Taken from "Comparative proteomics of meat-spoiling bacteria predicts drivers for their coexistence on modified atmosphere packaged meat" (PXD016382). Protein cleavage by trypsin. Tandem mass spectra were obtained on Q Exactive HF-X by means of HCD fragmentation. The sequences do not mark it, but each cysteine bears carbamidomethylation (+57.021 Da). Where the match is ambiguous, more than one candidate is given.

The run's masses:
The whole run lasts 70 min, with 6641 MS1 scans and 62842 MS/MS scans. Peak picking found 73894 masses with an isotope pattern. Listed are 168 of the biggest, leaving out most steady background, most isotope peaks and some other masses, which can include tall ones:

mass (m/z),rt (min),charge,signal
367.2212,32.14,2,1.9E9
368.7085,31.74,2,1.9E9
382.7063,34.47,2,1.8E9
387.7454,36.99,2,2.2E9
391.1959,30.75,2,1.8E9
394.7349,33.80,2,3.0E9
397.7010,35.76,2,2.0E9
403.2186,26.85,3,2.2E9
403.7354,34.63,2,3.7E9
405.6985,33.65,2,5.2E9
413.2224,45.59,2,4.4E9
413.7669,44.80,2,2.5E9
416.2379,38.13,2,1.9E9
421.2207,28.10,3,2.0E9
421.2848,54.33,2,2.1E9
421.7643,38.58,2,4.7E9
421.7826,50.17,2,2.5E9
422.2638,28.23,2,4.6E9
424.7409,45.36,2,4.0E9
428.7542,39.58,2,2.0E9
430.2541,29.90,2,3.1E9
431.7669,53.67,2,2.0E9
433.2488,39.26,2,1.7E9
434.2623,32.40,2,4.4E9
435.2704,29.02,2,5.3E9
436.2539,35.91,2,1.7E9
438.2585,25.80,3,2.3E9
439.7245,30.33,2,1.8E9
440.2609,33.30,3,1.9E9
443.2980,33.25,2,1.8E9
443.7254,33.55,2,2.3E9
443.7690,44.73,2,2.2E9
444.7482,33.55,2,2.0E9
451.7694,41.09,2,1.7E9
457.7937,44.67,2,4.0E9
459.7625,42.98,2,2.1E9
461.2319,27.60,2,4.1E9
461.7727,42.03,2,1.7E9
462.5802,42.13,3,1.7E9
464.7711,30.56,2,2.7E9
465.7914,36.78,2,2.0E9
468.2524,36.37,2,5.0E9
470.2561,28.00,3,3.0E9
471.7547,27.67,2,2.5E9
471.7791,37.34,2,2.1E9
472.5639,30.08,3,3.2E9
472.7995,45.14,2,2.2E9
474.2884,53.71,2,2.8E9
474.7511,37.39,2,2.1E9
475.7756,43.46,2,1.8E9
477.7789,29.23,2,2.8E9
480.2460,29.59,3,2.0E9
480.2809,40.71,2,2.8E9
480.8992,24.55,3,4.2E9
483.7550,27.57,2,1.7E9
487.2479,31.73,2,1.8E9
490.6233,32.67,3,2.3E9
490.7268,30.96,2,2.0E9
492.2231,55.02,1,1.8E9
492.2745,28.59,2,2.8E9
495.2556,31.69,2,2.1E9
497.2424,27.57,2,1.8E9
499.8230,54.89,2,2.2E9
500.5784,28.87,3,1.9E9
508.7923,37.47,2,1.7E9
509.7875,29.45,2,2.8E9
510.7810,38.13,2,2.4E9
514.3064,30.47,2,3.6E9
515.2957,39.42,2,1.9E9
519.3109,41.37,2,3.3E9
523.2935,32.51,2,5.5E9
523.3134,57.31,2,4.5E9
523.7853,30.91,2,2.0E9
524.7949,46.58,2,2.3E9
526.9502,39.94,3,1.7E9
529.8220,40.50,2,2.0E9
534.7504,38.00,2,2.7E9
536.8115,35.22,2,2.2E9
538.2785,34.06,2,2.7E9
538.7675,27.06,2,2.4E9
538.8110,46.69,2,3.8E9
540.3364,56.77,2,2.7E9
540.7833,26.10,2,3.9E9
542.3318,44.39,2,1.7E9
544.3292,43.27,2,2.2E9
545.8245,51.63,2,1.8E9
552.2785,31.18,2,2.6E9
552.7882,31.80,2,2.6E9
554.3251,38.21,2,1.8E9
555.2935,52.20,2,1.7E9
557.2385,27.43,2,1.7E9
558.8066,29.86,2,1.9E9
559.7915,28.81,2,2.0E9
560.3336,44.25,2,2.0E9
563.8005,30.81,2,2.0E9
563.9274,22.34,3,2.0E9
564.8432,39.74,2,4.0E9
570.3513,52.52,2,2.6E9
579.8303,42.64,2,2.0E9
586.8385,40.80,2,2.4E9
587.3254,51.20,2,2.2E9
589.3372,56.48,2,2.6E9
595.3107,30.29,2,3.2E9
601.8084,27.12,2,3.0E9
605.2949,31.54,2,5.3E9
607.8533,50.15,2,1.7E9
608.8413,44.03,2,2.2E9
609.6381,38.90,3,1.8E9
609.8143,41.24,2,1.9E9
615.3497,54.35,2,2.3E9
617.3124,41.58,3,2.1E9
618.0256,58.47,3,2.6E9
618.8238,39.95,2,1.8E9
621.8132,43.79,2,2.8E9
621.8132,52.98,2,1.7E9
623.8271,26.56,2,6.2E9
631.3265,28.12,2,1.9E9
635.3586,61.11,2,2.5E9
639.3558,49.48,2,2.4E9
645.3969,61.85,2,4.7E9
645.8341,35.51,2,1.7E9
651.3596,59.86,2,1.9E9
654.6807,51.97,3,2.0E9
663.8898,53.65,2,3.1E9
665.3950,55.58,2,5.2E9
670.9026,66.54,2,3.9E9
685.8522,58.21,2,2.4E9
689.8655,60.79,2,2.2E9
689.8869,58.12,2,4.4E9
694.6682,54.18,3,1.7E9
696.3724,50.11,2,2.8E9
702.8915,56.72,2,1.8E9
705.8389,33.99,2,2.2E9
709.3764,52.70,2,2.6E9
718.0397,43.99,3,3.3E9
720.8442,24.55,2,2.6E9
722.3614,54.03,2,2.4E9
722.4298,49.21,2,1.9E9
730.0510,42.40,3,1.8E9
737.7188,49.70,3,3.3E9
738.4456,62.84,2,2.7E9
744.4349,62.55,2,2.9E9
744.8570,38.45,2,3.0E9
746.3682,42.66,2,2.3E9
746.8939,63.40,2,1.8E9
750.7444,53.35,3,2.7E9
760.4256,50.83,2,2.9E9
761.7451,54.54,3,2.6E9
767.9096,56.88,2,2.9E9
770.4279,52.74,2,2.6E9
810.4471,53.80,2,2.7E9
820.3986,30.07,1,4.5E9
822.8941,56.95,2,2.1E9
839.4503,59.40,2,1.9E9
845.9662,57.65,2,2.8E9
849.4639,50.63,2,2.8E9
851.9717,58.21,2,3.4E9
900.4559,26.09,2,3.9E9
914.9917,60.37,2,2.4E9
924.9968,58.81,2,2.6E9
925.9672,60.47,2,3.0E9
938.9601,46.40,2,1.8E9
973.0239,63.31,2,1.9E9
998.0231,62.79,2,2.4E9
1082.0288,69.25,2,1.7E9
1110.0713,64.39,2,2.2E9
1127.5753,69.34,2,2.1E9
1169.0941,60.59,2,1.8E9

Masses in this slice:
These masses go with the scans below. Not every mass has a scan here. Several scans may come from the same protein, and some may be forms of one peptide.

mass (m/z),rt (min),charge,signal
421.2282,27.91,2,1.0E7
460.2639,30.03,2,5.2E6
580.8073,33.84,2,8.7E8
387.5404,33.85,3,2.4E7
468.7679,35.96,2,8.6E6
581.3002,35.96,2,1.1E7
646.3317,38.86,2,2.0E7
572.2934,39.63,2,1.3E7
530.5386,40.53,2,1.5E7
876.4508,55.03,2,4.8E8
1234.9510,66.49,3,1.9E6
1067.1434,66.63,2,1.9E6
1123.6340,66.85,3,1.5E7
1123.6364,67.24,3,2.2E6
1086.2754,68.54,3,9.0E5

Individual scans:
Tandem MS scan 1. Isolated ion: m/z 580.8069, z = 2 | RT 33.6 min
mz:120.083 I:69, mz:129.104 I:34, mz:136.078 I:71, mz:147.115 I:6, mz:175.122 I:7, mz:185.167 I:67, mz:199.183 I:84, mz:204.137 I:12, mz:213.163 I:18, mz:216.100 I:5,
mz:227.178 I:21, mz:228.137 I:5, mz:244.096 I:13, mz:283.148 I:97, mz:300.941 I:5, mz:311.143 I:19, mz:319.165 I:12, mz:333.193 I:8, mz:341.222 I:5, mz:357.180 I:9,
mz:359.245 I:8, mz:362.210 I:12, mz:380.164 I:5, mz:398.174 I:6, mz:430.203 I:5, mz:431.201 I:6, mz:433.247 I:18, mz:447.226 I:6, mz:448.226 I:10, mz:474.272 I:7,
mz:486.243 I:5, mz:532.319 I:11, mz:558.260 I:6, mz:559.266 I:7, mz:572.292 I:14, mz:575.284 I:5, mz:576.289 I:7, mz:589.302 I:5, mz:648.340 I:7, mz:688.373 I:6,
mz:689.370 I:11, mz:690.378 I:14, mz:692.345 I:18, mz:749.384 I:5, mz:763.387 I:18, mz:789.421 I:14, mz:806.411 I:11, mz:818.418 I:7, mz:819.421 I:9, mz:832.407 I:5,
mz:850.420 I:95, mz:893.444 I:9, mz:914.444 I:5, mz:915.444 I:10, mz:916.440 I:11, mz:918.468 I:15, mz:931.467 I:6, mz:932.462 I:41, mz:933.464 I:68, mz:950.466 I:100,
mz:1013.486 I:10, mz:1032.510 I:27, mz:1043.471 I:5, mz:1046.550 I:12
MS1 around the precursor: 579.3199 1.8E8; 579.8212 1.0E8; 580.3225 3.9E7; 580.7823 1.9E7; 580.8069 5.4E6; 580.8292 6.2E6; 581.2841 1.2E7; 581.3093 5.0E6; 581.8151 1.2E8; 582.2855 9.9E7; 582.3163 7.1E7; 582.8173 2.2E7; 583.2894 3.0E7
Proposed peptides:
  KNESLDDALR 0.90
Annotation: {"y1": 175.122, "y3": 359.245, "y4": 474.272, "y5": 589.302, "y7": 789.421, "y8": 918.468, "y9": 1032.510, "p-NH3++": 572.292}
Looks chimeric with: FYSACVAGSAK (2+), giving y1 147.115, b2 311.143, y4 362.210, b3 398.174, y5 433.247, y6 532.319, y7 692.345, y8 763.387, y9 850.420, y10 1013.486

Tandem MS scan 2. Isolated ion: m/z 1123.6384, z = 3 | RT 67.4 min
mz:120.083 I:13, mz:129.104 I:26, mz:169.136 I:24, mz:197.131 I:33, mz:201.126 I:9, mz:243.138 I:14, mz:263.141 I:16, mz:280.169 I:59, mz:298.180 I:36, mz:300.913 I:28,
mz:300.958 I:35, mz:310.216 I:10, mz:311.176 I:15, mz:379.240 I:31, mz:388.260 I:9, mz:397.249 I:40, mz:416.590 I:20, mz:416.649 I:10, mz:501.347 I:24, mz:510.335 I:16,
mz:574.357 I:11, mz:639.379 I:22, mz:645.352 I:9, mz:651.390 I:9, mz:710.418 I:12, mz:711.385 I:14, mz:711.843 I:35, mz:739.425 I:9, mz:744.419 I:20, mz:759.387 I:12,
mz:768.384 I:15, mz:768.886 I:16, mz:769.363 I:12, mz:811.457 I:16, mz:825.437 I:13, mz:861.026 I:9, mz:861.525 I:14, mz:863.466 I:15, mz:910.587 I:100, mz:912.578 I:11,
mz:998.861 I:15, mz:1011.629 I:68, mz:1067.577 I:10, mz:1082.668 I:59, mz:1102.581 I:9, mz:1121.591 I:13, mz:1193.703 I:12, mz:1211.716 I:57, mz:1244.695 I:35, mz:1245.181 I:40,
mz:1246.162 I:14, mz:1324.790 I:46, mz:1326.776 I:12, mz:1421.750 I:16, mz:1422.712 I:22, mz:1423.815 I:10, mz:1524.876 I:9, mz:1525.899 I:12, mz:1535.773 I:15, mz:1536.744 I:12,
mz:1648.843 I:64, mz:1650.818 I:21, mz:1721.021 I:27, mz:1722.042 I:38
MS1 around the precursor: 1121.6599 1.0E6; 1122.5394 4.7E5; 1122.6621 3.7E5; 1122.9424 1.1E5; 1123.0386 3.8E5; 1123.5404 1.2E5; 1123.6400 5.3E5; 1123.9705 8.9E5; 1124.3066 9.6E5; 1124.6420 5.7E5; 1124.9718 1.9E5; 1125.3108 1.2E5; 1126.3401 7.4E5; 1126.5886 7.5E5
Proposed peptides:
  KVGMTQVFTEN[+0.9840]GELIPVTVIEATPNVVLQLK 0.85
Annotation: {"y3": 388.260, "y4": 501.347, "y8": 910.587, "y9": 1011.629, "y10": 1082.668, "y11": 1211.716, "y12": 1324.790, "y16": 1721.021, "y16++": 861.026, "b6": 645.352, "b7": 744.419, "b10": 1121.591, "b13++": 711.843, "b14": 1535.773, "b14++": 768.384, "b15": 1648.843, "y1-H2O": 129.104, "y11-H2O": 1193.703, "b14-H2O++": 759.387, "int(PVT-H2O)": 280.169, "int(PVT)": 298.180, "int(IPV)": 310.216, "int(PNV)": 311.176, "int(PVTV)": 397.249, "int(PVTVI)": 510.335, "int(PVTVIE)": 639.379, "int(PNVVLQ)": 651.390, "imm. F": 120.083, "b14++ M+1": 768.886, "y16++ M+1": 861.525}

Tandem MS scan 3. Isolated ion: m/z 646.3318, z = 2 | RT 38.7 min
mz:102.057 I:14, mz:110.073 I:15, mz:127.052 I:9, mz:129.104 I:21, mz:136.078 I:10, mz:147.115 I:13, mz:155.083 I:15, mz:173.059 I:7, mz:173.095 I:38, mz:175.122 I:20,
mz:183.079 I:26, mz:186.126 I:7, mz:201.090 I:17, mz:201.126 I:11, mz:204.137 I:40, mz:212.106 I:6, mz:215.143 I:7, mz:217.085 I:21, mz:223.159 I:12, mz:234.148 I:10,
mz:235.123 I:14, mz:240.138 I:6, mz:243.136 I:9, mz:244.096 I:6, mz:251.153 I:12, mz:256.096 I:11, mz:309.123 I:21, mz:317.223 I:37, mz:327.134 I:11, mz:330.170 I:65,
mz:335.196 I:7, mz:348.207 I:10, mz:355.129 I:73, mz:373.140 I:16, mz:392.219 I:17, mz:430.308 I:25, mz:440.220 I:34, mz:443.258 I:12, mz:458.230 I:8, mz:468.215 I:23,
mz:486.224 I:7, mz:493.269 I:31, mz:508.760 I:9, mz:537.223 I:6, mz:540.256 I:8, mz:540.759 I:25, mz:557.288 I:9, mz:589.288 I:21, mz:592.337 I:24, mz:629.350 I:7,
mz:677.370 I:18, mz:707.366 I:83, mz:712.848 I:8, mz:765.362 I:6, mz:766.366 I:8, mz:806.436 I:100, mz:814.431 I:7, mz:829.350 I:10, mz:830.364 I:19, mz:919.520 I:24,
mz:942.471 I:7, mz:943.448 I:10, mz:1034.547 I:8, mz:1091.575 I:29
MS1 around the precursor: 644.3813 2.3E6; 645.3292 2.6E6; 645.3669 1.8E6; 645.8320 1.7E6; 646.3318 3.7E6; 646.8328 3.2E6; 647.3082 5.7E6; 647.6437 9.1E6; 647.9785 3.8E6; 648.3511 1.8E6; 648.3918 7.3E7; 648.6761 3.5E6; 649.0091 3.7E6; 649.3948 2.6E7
Proposed peptides:
  EAGDIVDVTGTSK 0.99
Annotation: {"y1": 147.115, "y2": 234.148, "y3": 335.196, "y4": 392.219, "y5": 493.269, "y6": 592.337, "y7": 707.366, "y8": 806.436, "y9": 919.520, "y10": 1034.547, "y11": 1091.575, "b2": 201.090, "b4": 373.140, "b5": 486.224, "y1-H2O": 129.104, "b2-H2O": 183.079, "b4-H2O": 355.129, "b5-H2O": 468.215, "a1": 102.057, "a2": 173.095, "a5": 458.230, "int(GD)": 173.059, "int(VT)": 201.126, "int(AGD)": 244.096}

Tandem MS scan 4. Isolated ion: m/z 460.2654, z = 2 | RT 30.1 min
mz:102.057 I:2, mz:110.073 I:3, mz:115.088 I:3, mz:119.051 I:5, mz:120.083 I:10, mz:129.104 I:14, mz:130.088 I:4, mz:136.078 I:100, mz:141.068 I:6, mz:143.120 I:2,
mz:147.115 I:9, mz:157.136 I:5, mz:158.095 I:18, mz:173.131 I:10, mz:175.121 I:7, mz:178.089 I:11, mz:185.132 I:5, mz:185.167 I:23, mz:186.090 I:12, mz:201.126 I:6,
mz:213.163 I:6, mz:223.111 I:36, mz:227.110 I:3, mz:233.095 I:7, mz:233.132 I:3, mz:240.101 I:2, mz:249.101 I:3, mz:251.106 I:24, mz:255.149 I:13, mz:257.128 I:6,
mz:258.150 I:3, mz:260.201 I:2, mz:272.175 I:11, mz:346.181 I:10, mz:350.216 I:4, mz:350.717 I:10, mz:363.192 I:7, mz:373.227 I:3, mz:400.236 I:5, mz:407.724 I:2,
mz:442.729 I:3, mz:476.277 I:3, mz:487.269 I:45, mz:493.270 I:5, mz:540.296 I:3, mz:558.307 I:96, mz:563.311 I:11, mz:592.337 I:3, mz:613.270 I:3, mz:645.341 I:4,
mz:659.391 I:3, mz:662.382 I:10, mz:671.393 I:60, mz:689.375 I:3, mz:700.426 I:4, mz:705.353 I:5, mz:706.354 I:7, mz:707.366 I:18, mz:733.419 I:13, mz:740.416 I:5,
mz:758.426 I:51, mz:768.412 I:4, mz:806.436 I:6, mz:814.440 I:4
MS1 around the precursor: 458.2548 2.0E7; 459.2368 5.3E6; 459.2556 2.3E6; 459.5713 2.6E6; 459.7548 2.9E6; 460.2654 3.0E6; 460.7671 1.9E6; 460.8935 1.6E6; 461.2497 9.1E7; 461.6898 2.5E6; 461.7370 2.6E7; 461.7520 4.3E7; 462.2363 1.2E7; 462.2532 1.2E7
Against scan 3, this peptide measures about 372.13 Da lighter. Recurring here: that scan's y1, y5, y6, y7 and y8.
Proposed peptides:
  IVDVTGTSK 0.85
Annotation: {"y1": 147.115, "y5": 493.270, "y6": 592.337, "y7": 707.366, "y8": 806.436, "b2": 213.163, "y1-H2O": 129.104, "y1-NH3": 130.088, "a2": 185.167}

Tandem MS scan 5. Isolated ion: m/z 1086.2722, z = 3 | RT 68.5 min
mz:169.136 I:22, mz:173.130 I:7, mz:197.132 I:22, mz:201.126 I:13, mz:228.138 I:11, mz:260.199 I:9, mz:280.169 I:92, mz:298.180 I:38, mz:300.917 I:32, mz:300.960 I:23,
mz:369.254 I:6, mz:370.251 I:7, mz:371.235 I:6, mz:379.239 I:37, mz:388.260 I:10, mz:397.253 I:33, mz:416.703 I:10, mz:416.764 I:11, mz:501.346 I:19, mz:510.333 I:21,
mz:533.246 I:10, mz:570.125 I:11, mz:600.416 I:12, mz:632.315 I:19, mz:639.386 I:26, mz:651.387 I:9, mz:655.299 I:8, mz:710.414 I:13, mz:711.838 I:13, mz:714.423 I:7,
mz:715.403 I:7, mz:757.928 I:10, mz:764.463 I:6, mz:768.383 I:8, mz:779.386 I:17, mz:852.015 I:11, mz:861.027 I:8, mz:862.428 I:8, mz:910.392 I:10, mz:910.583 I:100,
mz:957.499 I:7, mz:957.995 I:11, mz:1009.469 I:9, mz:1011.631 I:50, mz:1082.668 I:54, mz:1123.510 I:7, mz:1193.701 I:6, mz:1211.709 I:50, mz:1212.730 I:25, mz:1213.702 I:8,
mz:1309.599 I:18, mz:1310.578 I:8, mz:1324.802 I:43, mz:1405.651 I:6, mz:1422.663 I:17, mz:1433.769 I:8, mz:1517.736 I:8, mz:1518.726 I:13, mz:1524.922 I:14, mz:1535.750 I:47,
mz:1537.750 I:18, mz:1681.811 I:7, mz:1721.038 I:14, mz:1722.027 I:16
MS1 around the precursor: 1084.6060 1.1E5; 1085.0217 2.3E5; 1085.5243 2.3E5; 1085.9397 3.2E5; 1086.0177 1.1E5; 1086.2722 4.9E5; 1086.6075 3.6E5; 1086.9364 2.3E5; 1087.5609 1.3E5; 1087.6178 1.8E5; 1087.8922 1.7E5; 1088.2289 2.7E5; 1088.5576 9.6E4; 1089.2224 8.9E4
Proposed peptides:
  VGM[+15.9949]TQVFTENGELIPVTVIEATPNVVLQLK selected as M+1 0.99
Annotation: {"y2": 260.199, "y3": 388.260, "y4": 501.346, "y5": 600.416, "y8": 910.583, "y9": 1011.631, "y10": 1082.668, "y11": 1211.709, "y12": 1324.802, "y14": 1524.922, "y16": 1721.038, "y16++": 861.027, "b5": 533.246, "b6": 632.315, "b7": 779.386, "b9": 1009.469, "b10": 1123.510, "b12": 1309.599, "b13": 1422.663, "b14": 1535.750, "y3-H2O": 370.251, "y3-NH3": 371.235, "y11-H2O": 1193.701, "y16-H2O++": 852.015, "b8-H2O": 862.428, "b13-NH3": 1405.651, "b14-H2O": 1517.736, "b14-NH3": 1518.726, "int(PV-CO)": 169.136, "int(VT-CO)": 173.130, "int(PV)": 197.132, "int(VT)": 201.126, "int(QV)": 228.138, "int(PVT-H2O)": 280.169, "int(PVT)": 298.180, "int(PVTV)": 397.253, "int(PVTVI)": 510.333, "int(PNVVLQ)": 651.387, "y16 M+1": 1722.027}

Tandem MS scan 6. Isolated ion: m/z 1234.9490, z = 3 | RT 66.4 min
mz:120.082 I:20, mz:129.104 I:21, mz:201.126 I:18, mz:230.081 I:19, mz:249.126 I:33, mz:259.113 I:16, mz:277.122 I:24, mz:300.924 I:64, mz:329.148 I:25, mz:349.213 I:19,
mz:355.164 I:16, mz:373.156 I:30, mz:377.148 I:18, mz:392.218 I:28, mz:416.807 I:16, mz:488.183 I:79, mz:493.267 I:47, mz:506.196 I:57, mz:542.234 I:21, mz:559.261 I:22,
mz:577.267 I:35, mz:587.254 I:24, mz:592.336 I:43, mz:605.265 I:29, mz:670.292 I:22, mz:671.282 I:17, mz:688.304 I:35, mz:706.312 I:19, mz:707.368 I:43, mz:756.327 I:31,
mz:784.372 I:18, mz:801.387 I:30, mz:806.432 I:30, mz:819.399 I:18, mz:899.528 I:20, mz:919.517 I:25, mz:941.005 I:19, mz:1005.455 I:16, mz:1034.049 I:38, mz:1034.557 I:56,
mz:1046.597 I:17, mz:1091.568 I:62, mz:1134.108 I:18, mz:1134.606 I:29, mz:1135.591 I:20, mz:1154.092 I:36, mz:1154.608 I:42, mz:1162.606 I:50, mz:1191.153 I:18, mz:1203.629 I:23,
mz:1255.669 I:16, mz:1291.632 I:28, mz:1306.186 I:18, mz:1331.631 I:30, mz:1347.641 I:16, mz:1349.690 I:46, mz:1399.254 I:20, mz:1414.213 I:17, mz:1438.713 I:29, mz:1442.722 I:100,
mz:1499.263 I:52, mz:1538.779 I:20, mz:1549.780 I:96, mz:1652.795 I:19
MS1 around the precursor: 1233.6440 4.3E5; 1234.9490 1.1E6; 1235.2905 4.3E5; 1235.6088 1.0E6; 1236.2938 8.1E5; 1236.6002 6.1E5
Compared with scan 3, the neutral mass is about 2411.18 Da heavier. The peaks in common include scan 3's y4, y5, y6, y7, y8, y9, y10 and y11.
Proposed peptides:
  EFNDVTLGEYEVGQEIKVDVFEAGDIVDVTGTSK 0.99
Annotation: {"y4": 392.218, "y5": 493.267, "y6": 592.336, "y7": 707.368, "y8": 806.432, "y9": 919.517, "y10": 1034.557, "y11": 1091.568, "y12": 1162.606, "y13": 1291.632, "y14": 1438.713, "y16": 1652.795, "y22++": 1154.092, "y23++": 1203.629, "y25++": 1349.690, "y26++": 1414.213, "y27++": 1442.722, "y28++": 1499.263, "y29++": 1549.780, "b2": 277.122, "b4": 506.196, "b5": 605.265, "b6": 706.312, "b7": 819.399, "b9": 1005.455, "y1-H2O": 129.104, "b2-H2O": 259.113, "b3-H2O": 373.156, "b4-H2O": 488.183, "b5-H2O": 587.254, "b6-H2O": 688.304, "b7-H2O": 801.387, "a2": 249.126, "a5": 577.267, "int(VT)": 201.126, "int(ND)": 230.081, "int(NDV)": 329.148, "int(FND)": 377.148, "imm. F": 120.082}

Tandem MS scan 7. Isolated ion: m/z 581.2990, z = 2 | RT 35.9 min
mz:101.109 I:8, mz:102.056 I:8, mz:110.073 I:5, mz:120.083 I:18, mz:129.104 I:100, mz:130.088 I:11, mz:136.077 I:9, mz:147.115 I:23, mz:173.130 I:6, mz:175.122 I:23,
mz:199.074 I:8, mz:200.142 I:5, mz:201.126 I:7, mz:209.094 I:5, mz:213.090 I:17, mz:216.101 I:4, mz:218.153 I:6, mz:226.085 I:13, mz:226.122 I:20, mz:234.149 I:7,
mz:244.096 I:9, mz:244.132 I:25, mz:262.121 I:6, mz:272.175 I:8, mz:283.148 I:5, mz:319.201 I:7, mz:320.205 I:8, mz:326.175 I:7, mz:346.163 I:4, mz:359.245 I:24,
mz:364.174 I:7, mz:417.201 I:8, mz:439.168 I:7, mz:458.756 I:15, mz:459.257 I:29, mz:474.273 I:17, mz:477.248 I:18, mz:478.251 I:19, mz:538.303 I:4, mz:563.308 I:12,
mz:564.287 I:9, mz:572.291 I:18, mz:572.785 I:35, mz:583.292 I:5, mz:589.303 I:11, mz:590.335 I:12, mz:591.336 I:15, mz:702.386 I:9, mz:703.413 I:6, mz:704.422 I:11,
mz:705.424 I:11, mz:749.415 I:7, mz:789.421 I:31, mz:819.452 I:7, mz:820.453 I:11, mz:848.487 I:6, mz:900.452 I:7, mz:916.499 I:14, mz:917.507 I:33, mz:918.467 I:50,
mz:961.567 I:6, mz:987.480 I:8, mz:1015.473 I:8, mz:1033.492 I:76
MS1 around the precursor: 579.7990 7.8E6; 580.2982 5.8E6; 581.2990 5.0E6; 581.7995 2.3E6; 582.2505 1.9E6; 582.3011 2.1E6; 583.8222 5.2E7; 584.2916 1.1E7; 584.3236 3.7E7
Compared with scan 1, this peptide measures about 0.98 Da heavier. The peaks in common include scan 1's y1, y3, y4, y5, y7 and y8. Shifted by that mass: scan 1's y9 to 1033.492.
Proposed peptides:
  KN[+0.9840]ESLDDALR 0.99
Annotation: {"y1": 175.122, "y3": 359.245, "y4": 474.273, "y5": 589.303, "y6": 702.386, "y7": 789.421, "y8": 918.467, "y9": 1033.492, "b2": 244.132, "b9": 987.480, "y8-H2O": 900.452, "y9-H2O": 1015.473, "b2-H2O": 226.122, "a1": 101.109, "p-H2O++": 572.291, "p-NH3++": 572.785, "imm. E": 102.056}

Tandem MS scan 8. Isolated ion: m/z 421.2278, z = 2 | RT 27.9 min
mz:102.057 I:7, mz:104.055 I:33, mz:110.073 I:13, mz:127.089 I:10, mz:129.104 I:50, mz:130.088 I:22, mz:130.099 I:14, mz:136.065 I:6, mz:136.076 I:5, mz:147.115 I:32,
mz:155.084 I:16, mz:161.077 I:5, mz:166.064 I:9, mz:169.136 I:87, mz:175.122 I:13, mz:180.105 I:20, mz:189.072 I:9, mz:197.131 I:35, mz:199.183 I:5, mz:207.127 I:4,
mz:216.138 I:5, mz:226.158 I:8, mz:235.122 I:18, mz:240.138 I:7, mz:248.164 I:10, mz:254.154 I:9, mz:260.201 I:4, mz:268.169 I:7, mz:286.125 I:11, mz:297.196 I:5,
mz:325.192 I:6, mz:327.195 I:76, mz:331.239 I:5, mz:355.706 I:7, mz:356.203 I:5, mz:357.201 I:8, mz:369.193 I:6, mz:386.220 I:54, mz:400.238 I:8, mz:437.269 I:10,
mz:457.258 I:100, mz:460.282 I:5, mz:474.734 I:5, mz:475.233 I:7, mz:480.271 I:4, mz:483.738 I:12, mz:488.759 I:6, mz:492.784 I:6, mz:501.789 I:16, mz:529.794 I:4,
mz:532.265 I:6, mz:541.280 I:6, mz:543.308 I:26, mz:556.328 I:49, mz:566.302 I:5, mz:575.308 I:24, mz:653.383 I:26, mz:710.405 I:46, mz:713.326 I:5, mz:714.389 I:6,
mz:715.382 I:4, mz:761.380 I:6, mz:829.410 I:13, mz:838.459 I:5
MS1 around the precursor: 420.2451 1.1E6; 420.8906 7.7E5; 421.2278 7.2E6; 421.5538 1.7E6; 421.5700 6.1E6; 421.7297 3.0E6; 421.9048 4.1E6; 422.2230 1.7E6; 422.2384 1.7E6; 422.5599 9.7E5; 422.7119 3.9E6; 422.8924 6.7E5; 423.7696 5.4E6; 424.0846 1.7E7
Proposed peptides:
  MGPVAPNR 0.99
Annotation: {"y1": 175.122, "y3": 386.220, "y4": 457.258, "y5": 556.328, "y6": 653.383, "y6++": 327.195, "y7": 710.405, "y7++": 355.706, "b2": 189.072, "b3": 286.125, "y3-NH3": 369.193, "a2": 161.077, "int(GP-CO)": 127.089, "int(GP)": 155.084, "int(PV-CO)": 169.136, "int(PV)": 197.131, "int(GPV)": 254.154, "int(PVA)": 268.169, "int(GPVA)": 325.192, "imm. M": 104.055}

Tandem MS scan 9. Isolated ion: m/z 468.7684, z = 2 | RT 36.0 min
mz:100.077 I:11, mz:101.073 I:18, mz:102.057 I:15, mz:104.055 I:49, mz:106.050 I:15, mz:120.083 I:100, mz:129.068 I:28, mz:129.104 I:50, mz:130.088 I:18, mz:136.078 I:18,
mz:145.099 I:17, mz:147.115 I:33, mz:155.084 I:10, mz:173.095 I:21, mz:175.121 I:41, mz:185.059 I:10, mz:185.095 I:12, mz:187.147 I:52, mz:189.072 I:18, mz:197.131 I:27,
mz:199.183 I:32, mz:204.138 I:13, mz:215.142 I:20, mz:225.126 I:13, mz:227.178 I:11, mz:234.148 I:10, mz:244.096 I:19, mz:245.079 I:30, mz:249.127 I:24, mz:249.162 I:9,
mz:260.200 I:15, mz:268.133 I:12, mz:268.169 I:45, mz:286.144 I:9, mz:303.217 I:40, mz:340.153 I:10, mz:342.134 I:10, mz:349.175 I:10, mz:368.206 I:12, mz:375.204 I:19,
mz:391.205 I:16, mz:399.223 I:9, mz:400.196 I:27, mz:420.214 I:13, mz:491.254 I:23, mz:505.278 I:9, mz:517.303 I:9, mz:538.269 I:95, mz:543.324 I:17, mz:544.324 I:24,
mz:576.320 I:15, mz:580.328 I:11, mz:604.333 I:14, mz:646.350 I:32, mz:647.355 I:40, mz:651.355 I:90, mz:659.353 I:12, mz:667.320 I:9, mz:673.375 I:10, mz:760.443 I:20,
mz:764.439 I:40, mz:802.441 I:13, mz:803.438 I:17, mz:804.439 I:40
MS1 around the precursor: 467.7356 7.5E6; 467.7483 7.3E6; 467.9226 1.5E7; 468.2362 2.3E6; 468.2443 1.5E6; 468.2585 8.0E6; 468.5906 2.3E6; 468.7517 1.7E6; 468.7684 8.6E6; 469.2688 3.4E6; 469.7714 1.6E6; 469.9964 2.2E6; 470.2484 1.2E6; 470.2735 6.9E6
Proposed peptides:
  ATIIYAER 0.99
Annotation: {"y1": 175.121, "y3": 375.204, "y4": 538.269, "y5": 651.355, "y6": 764.439, "b2": 173.095, "b2-H2O": 155.084, "b3-H2O": 268.169, "b5-H2O": 544.324, "a2": 145.099, "imm. E": 102.057, "imm. Y": 136.078}

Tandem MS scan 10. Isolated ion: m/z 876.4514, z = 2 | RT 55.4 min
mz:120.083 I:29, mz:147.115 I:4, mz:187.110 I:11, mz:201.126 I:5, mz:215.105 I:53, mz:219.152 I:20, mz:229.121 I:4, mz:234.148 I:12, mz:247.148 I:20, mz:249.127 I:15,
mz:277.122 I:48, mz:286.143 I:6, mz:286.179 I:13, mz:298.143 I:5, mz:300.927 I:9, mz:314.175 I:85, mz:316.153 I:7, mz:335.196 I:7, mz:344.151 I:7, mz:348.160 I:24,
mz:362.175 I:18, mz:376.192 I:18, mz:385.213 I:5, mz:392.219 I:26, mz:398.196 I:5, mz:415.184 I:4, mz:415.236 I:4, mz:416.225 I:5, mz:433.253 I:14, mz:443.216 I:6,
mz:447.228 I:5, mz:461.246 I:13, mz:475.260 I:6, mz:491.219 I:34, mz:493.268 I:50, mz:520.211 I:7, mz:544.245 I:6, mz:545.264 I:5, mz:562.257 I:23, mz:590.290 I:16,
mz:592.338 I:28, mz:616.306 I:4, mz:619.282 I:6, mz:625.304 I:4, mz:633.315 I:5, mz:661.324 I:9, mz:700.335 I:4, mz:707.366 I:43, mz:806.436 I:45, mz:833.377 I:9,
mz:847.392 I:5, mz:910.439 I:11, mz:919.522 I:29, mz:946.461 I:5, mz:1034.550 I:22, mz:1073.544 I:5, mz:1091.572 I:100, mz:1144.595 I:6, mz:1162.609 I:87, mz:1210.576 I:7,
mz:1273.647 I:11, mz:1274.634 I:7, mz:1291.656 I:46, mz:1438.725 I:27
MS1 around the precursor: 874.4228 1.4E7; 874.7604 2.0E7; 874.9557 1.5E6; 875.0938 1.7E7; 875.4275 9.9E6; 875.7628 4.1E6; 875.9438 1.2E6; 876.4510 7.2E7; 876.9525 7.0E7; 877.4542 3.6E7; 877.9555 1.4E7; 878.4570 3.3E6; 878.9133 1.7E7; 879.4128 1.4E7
Compared with scan 3, the neutral mass is about 460.24 Da heavier. Shared peaks include that scan's y4, y5, y6, y7, y8, y9, y10 and y11. Moved by the same mass: that scan's b2 to 661.324 (b6 here), b4 to 833.377 (b8 here), b5 to 946.461 (b9 here).
Proposed peptides:
  VDVFEAGDIVDVTGTSK 0.99
Annotation: {"y1": 147.115, "y2": 234.148, "y3": 335.196, "y4": 392.219, "y5": 493.268, "y6": 592.338, "y7": 707.366, "y8": 806.436, "y9": 919.522, "y10": 1034.550, "y11": 1091.572, "y12": 1162.609, "y13": 1291.656, "y14": 1438.725, "b2": 215.105, "b3": 314.175, "b4": 461.246, "b5": 590.290, "b6": 661.324, "b8": 833.377, "b9": 946.461, "y5-H2O": 475.260, "y12-H2O": 1144.595, "y13-H2O": 1273.647, "y13-NH3": 1274.634, "b7-H2O": 700.335, "a2": 187.110, "a3": 286.179, "a4": 433.253, "int(VT)": 201.126, "int(VF-CO)": 219.152, "int(DI)": 229.121, "int(VF)": 247.148, "int(FE-CO)": 249.127, "int(FE)": 277.122, "int(GDI)": 286.143, "int(DVT-H2O)": 298.143, "int(DVT)": 316.153, "int(FEA)": 348.160, "int(DVF)": 362.175, "int(VFE)": 376.192, "int(GDIV)": 385.213, "int(DIVD)": 443.216, "int(VFEA)": 447.228, "int(DVFE)": 491.219, "imm. F": 120.083}

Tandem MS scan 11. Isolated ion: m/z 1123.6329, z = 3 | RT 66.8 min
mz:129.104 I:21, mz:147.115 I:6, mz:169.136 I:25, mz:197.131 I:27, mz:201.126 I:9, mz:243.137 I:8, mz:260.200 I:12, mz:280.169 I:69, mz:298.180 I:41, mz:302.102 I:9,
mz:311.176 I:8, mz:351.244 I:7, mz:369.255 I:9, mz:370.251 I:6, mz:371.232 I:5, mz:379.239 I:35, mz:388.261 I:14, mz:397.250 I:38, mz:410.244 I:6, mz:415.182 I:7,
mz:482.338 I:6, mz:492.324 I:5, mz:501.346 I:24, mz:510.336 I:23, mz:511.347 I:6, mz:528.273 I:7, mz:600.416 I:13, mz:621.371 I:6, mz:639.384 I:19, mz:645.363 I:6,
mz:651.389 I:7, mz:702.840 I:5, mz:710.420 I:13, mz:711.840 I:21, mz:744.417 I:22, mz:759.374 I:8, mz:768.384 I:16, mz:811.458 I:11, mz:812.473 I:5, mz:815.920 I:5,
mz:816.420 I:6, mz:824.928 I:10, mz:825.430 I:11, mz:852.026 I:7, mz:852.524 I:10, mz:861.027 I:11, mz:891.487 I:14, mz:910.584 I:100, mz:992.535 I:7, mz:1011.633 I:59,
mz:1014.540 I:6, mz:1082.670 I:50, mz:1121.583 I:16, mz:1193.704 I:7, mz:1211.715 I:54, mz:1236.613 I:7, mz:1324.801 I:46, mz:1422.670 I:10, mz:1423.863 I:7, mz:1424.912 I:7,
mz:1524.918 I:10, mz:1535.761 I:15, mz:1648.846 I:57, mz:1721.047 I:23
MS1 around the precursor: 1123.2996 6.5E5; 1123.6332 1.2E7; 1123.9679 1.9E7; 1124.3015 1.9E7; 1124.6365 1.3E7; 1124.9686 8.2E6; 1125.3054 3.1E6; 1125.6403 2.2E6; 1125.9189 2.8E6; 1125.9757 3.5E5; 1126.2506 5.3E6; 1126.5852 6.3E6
The same precursor as scan 2. The peaks in common include scan 2's y4, y8, y9, y10, y11, y12, y16 and y16++.
Proposed peptides:
  KVGMTQVFTEN[+0.9840]GELIPVTVIEATPNVVLQLK 0.98
Annotation: {"y1": 147.115, "y2": 260.200, "y3": 388.261, "y4": 501.346, "y5": 600.416, "y8": 910.584, "y9": 1011.633, "y10": 1082.670, "y11": 1211.715, "y12": 1324.801, "y13": 1423.863, "y14": 1524.918, "y16": 1721.047, "y16++": 861.027, "b7": 744.417, "b8": 891.487, "b9": 992.535, "b10": 1121.583, "b11": 1236.613, "b13": 1422.670, "b13++": 711.840, "b14": 1535.761, "b14++": 768.384, "b15": 1648.846, "b15++": 824.928, "y1-H2O": 129.104, "y3-H2O": 370.251, "y3-NH3": 371.232, "y11-H2O": 1193.704, "y16-H2O++": 852.026, "b13-H2O++": 702.840, "b14-H2O++": 759.374, "b15-H2O++": 815.920, "b15-NH3++": 816.420, "b19-NH3++": 1014.540, "int(PV-CO)": 169.136, "int(PV)": 197.131, "int(VT)": 201.126, "int(EL)": 243.137, "int(PVT-H2O)": 280.169, "int(PVT)": 298.180, "int(EN[+0.9840]G)": 302.102, "int(PNV)": 311.176, "int(PVTV)": 397.250, "int(PNVV)": 410.244, "int(PVTVI)": 510.336, "int(PVTVIE)": 639.384, "int(PNVVLQ)": 651.389, "b15++ M+1": 825.430, "y16-H2O++ M+1": 852.524}

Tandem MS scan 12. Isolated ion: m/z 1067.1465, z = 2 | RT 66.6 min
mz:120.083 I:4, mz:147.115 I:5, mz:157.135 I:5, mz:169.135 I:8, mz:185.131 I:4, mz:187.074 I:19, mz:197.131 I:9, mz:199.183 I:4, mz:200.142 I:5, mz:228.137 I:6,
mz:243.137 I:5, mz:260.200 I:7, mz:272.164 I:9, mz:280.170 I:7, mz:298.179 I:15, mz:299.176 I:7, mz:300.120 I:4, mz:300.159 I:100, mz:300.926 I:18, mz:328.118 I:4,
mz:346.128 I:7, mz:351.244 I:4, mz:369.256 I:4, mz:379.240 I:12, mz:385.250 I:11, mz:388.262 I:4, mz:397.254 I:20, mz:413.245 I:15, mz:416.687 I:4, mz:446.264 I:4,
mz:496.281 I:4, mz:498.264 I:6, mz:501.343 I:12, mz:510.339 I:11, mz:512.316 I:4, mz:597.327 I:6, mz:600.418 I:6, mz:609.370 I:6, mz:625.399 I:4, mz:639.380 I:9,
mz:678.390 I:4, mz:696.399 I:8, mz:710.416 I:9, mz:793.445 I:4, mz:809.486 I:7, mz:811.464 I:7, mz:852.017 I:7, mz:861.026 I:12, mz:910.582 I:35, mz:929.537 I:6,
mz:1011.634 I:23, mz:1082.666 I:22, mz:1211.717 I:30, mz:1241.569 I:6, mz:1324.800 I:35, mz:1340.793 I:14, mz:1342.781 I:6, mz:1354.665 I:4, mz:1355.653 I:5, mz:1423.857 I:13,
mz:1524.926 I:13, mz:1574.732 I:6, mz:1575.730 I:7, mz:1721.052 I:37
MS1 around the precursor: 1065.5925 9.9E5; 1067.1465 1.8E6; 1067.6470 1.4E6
Compared with scan 11, this peptide measures about 1235.60 Da lighter. Shared peaks include that scan's y9, y10, y11, y12, y13, y14, y16 and y16++. Shifted by that mass: scan 11's b13 to 187.074 (b2 here), b14 to 300.159 (b3 here), b15 to 413.245 (b4 here).
Proposed peptides:
  GELIPVTVIEATPNVVLQLK 0.99
Annotation: {"y1": 147.115, "y2": 260.200, "y3": 388.262, "y4": 501.343, "y5": 600.418, "y8": 910.582, "y9": 1011.634, "y10": 1082.666, "y11": 1211.717, "y12": 1324.800, "y13": 1423.857, "y14": 1524.926, "y16": 1721.052, "y16++": 861.026, "b2": 187.074, "b3": 300.159, "b4": 413.245, "b6": 609.370, "b7": 710.416, "b8": 809.486, "y16-H2O++": 852.017, "a3": 272.164, "a4": 385.250, "int(PV-CO)": 169.135, "int(PV)": 197.131, "int(EL)": 243.137, "int(PVT-H2O)": 280.170, "int(PVT)": 298.179, "int(PVTVI)": 510.339, "int(PVTVIE)": 639.380}

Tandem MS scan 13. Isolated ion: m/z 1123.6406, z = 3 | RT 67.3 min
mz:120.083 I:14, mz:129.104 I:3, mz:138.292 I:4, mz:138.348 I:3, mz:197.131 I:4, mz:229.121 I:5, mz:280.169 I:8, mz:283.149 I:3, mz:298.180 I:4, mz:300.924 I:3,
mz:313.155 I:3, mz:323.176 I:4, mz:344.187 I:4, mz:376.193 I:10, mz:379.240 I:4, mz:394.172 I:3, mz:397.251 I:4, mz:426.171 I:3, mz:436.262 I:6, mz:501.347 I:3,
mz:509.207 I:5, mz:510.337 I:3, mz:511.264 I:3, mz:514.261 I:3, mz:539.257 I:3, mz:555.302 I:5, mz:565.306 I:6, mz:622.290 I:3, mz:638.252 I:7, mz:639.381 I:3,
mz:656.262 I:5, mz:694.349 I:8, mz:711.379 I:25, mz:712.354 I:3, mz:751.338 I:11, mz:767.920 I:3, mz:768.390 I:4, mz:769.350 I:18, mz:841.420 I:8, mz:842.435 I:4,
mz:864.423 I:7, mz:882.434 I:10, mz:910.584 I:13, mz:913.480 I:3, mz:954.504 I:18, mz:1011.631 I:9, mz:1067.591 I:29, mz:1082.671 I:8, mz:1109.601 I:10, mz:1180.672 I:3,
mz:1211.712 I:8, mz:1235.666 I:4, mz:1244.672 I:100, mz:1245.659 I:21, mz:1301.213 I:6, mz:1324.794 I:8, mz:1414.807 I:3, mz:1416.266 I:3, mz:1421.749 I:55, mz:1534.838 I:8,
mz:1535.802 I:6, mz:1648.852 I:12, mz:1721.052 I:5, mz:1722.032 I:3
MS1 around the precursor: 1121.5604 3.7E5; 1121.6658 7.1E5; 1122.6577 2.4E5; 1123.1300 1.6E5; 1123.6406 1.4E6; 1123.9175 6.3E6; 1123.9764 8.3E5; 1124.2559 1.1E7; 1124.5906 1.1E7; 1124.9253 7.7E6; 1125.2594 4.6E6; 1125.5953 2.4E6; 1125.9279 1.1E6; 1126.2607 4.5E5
The same precursor as scan 2 and at about the same time. Shared peaks include scan 2's b15, y4, y8, y9, y10, y11, y12 and y16.
Proposed peptides:
  KVGMTQVFTEN[+0.9840]GELIPVTVIEATPNVVLQLK 0.85
Annotation: {"y4": 501.347, "y8": 910.584, "y9": 1011.631, "y10": 1082.671, "y11": 1211.712, "y12": 1324.794, "y16": 1721.052, "b6++": 323.176, "b14++": 768.390, "b15": 1648.852, "y1-H2O": 129.104, "y22-NH3++": 1180.672, "imm. F": 120.083}

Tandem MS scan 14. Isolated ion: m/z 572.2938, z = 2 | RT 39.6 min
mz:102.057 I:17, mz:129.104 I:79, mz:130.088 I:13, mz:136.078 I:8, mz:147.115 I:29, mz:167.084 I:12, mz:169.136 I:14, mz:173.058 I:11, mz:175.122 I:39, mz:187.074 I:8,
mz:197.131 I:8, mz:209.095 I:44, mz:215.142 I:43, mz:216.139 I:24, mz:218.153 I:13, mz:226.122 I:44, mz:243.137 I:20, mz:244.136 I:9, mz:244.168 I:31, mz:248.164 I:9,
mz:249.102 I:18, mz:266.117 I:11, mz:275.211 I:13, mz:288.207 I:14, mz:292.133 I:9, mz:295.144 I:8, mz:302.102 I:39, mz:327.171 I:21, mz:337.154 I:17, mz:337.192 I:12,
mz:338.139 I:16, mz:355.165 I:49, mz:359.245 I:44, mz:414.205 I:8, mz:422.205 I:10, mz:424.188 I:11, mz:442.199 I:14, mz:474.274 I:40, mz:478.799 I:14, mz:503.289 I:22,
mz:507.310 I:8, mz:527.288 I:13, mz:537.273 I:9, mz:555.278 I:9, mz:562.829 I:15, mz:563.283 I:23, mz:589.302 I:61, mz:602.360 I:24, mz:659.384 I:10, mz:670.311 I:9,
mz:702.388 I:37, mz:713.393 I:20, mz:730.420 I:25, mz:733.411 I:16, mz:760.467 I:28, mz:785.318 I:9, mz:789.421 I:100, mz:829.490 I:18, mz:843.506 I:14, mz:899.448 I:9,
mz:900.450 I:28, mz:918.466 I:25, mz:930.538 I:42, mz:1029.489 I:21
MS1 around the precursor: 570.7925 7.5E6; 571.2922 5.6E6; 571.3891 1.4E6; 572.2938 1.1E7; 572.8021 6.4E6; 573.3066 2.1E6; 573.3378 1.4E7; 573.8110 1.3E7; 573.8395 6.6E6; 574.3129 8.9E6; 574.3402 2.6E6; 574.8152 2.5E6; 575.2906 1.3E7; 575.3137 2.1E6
Relative to scan 1, this peptide measures about 17.03 Da lighter. The peaks in common include that scan's y1, y3, y4, y5, y7 and y8.
Proposed peptides:
  KN[-17.0265]ESLDDALR 0.50
Annotation: {"y1": 175.122, "y2": 288.207, "y3": 359.245, "y4": 474.274, "y5": 589.302, "y6": 702.388, "y7": 789.421, "y8": 918.466, "b2": 226.122, "b3": 355.165, "b4": 442.199, "b6": 670.311, "y8-H2O": 900.450, "b2-NH3": 209.095, "b3-H2O": 337.154, "b3-NH3": 338.139, "b4-H2O": 424.188, "b5-H2O": 537.273, "a3": 327.171, "a4": 414.205, "p-H2O++": 563.283, "int(DA)": 187.074, "int(DDA)": 302.102, "imm. E": 102.057}

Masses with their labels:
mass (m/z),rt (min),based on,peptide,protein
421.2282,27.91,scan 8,MGPVAPNR,rplC
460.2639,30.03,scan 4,IVDVTGTSK,rplC
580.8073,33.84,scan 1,KNESLDDALR,rpsU
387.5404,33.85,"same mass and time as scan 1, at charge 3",KNESLDDALR,rpsU
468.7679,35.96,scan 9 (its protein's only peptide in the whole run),ATIIYAER,Rpn family recombination-promoting nuclease/putative transposase (A0AAW9JYG4) (rests on one peptide)
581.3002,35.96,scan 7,KN[+0.9840]ESLDDALR,rpsU
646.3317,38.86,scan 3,EAGDIVDVTGTSK,rplC
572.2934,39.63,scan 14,KN[-17.0265]ESLDDALR (uncertain),"rpsU, if the peptide is right"
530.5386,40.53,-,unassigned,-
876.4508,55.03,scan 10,VDVFEAGDIVDVTGTSK,rplC
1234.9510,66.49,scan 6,EFNDVTLGEYEVGQEIKVDVFEAGDIVDVTGTSK,rplC
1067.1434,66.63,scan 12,GELIPVTVIEATPNVVLQLK,rplC
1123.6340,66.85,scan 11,KVGMTQVFTEN[+0.9840]GELIPVTVIEATPNVVLQLK,rplC
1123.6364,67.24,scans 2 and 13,KVGMTQVFTEN[+0.9840]GELIPVTVIEATPNVVLQLK,rplC
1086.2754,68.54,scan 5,VGM[+15.9949]TQVFTENGELIPVTVIEATPNVVLQLK selected as M+1,rplC

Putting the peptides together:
- Scans 2, 3, 4, 5, 6, 8, 10, 11, 12 and 13: 8 peptides of Large ribosomal subunit protein uL3 (rplC, A0AAW9K4I3). These scans cover residues 9-39, 82-115 and 146-153 of its 211 residues.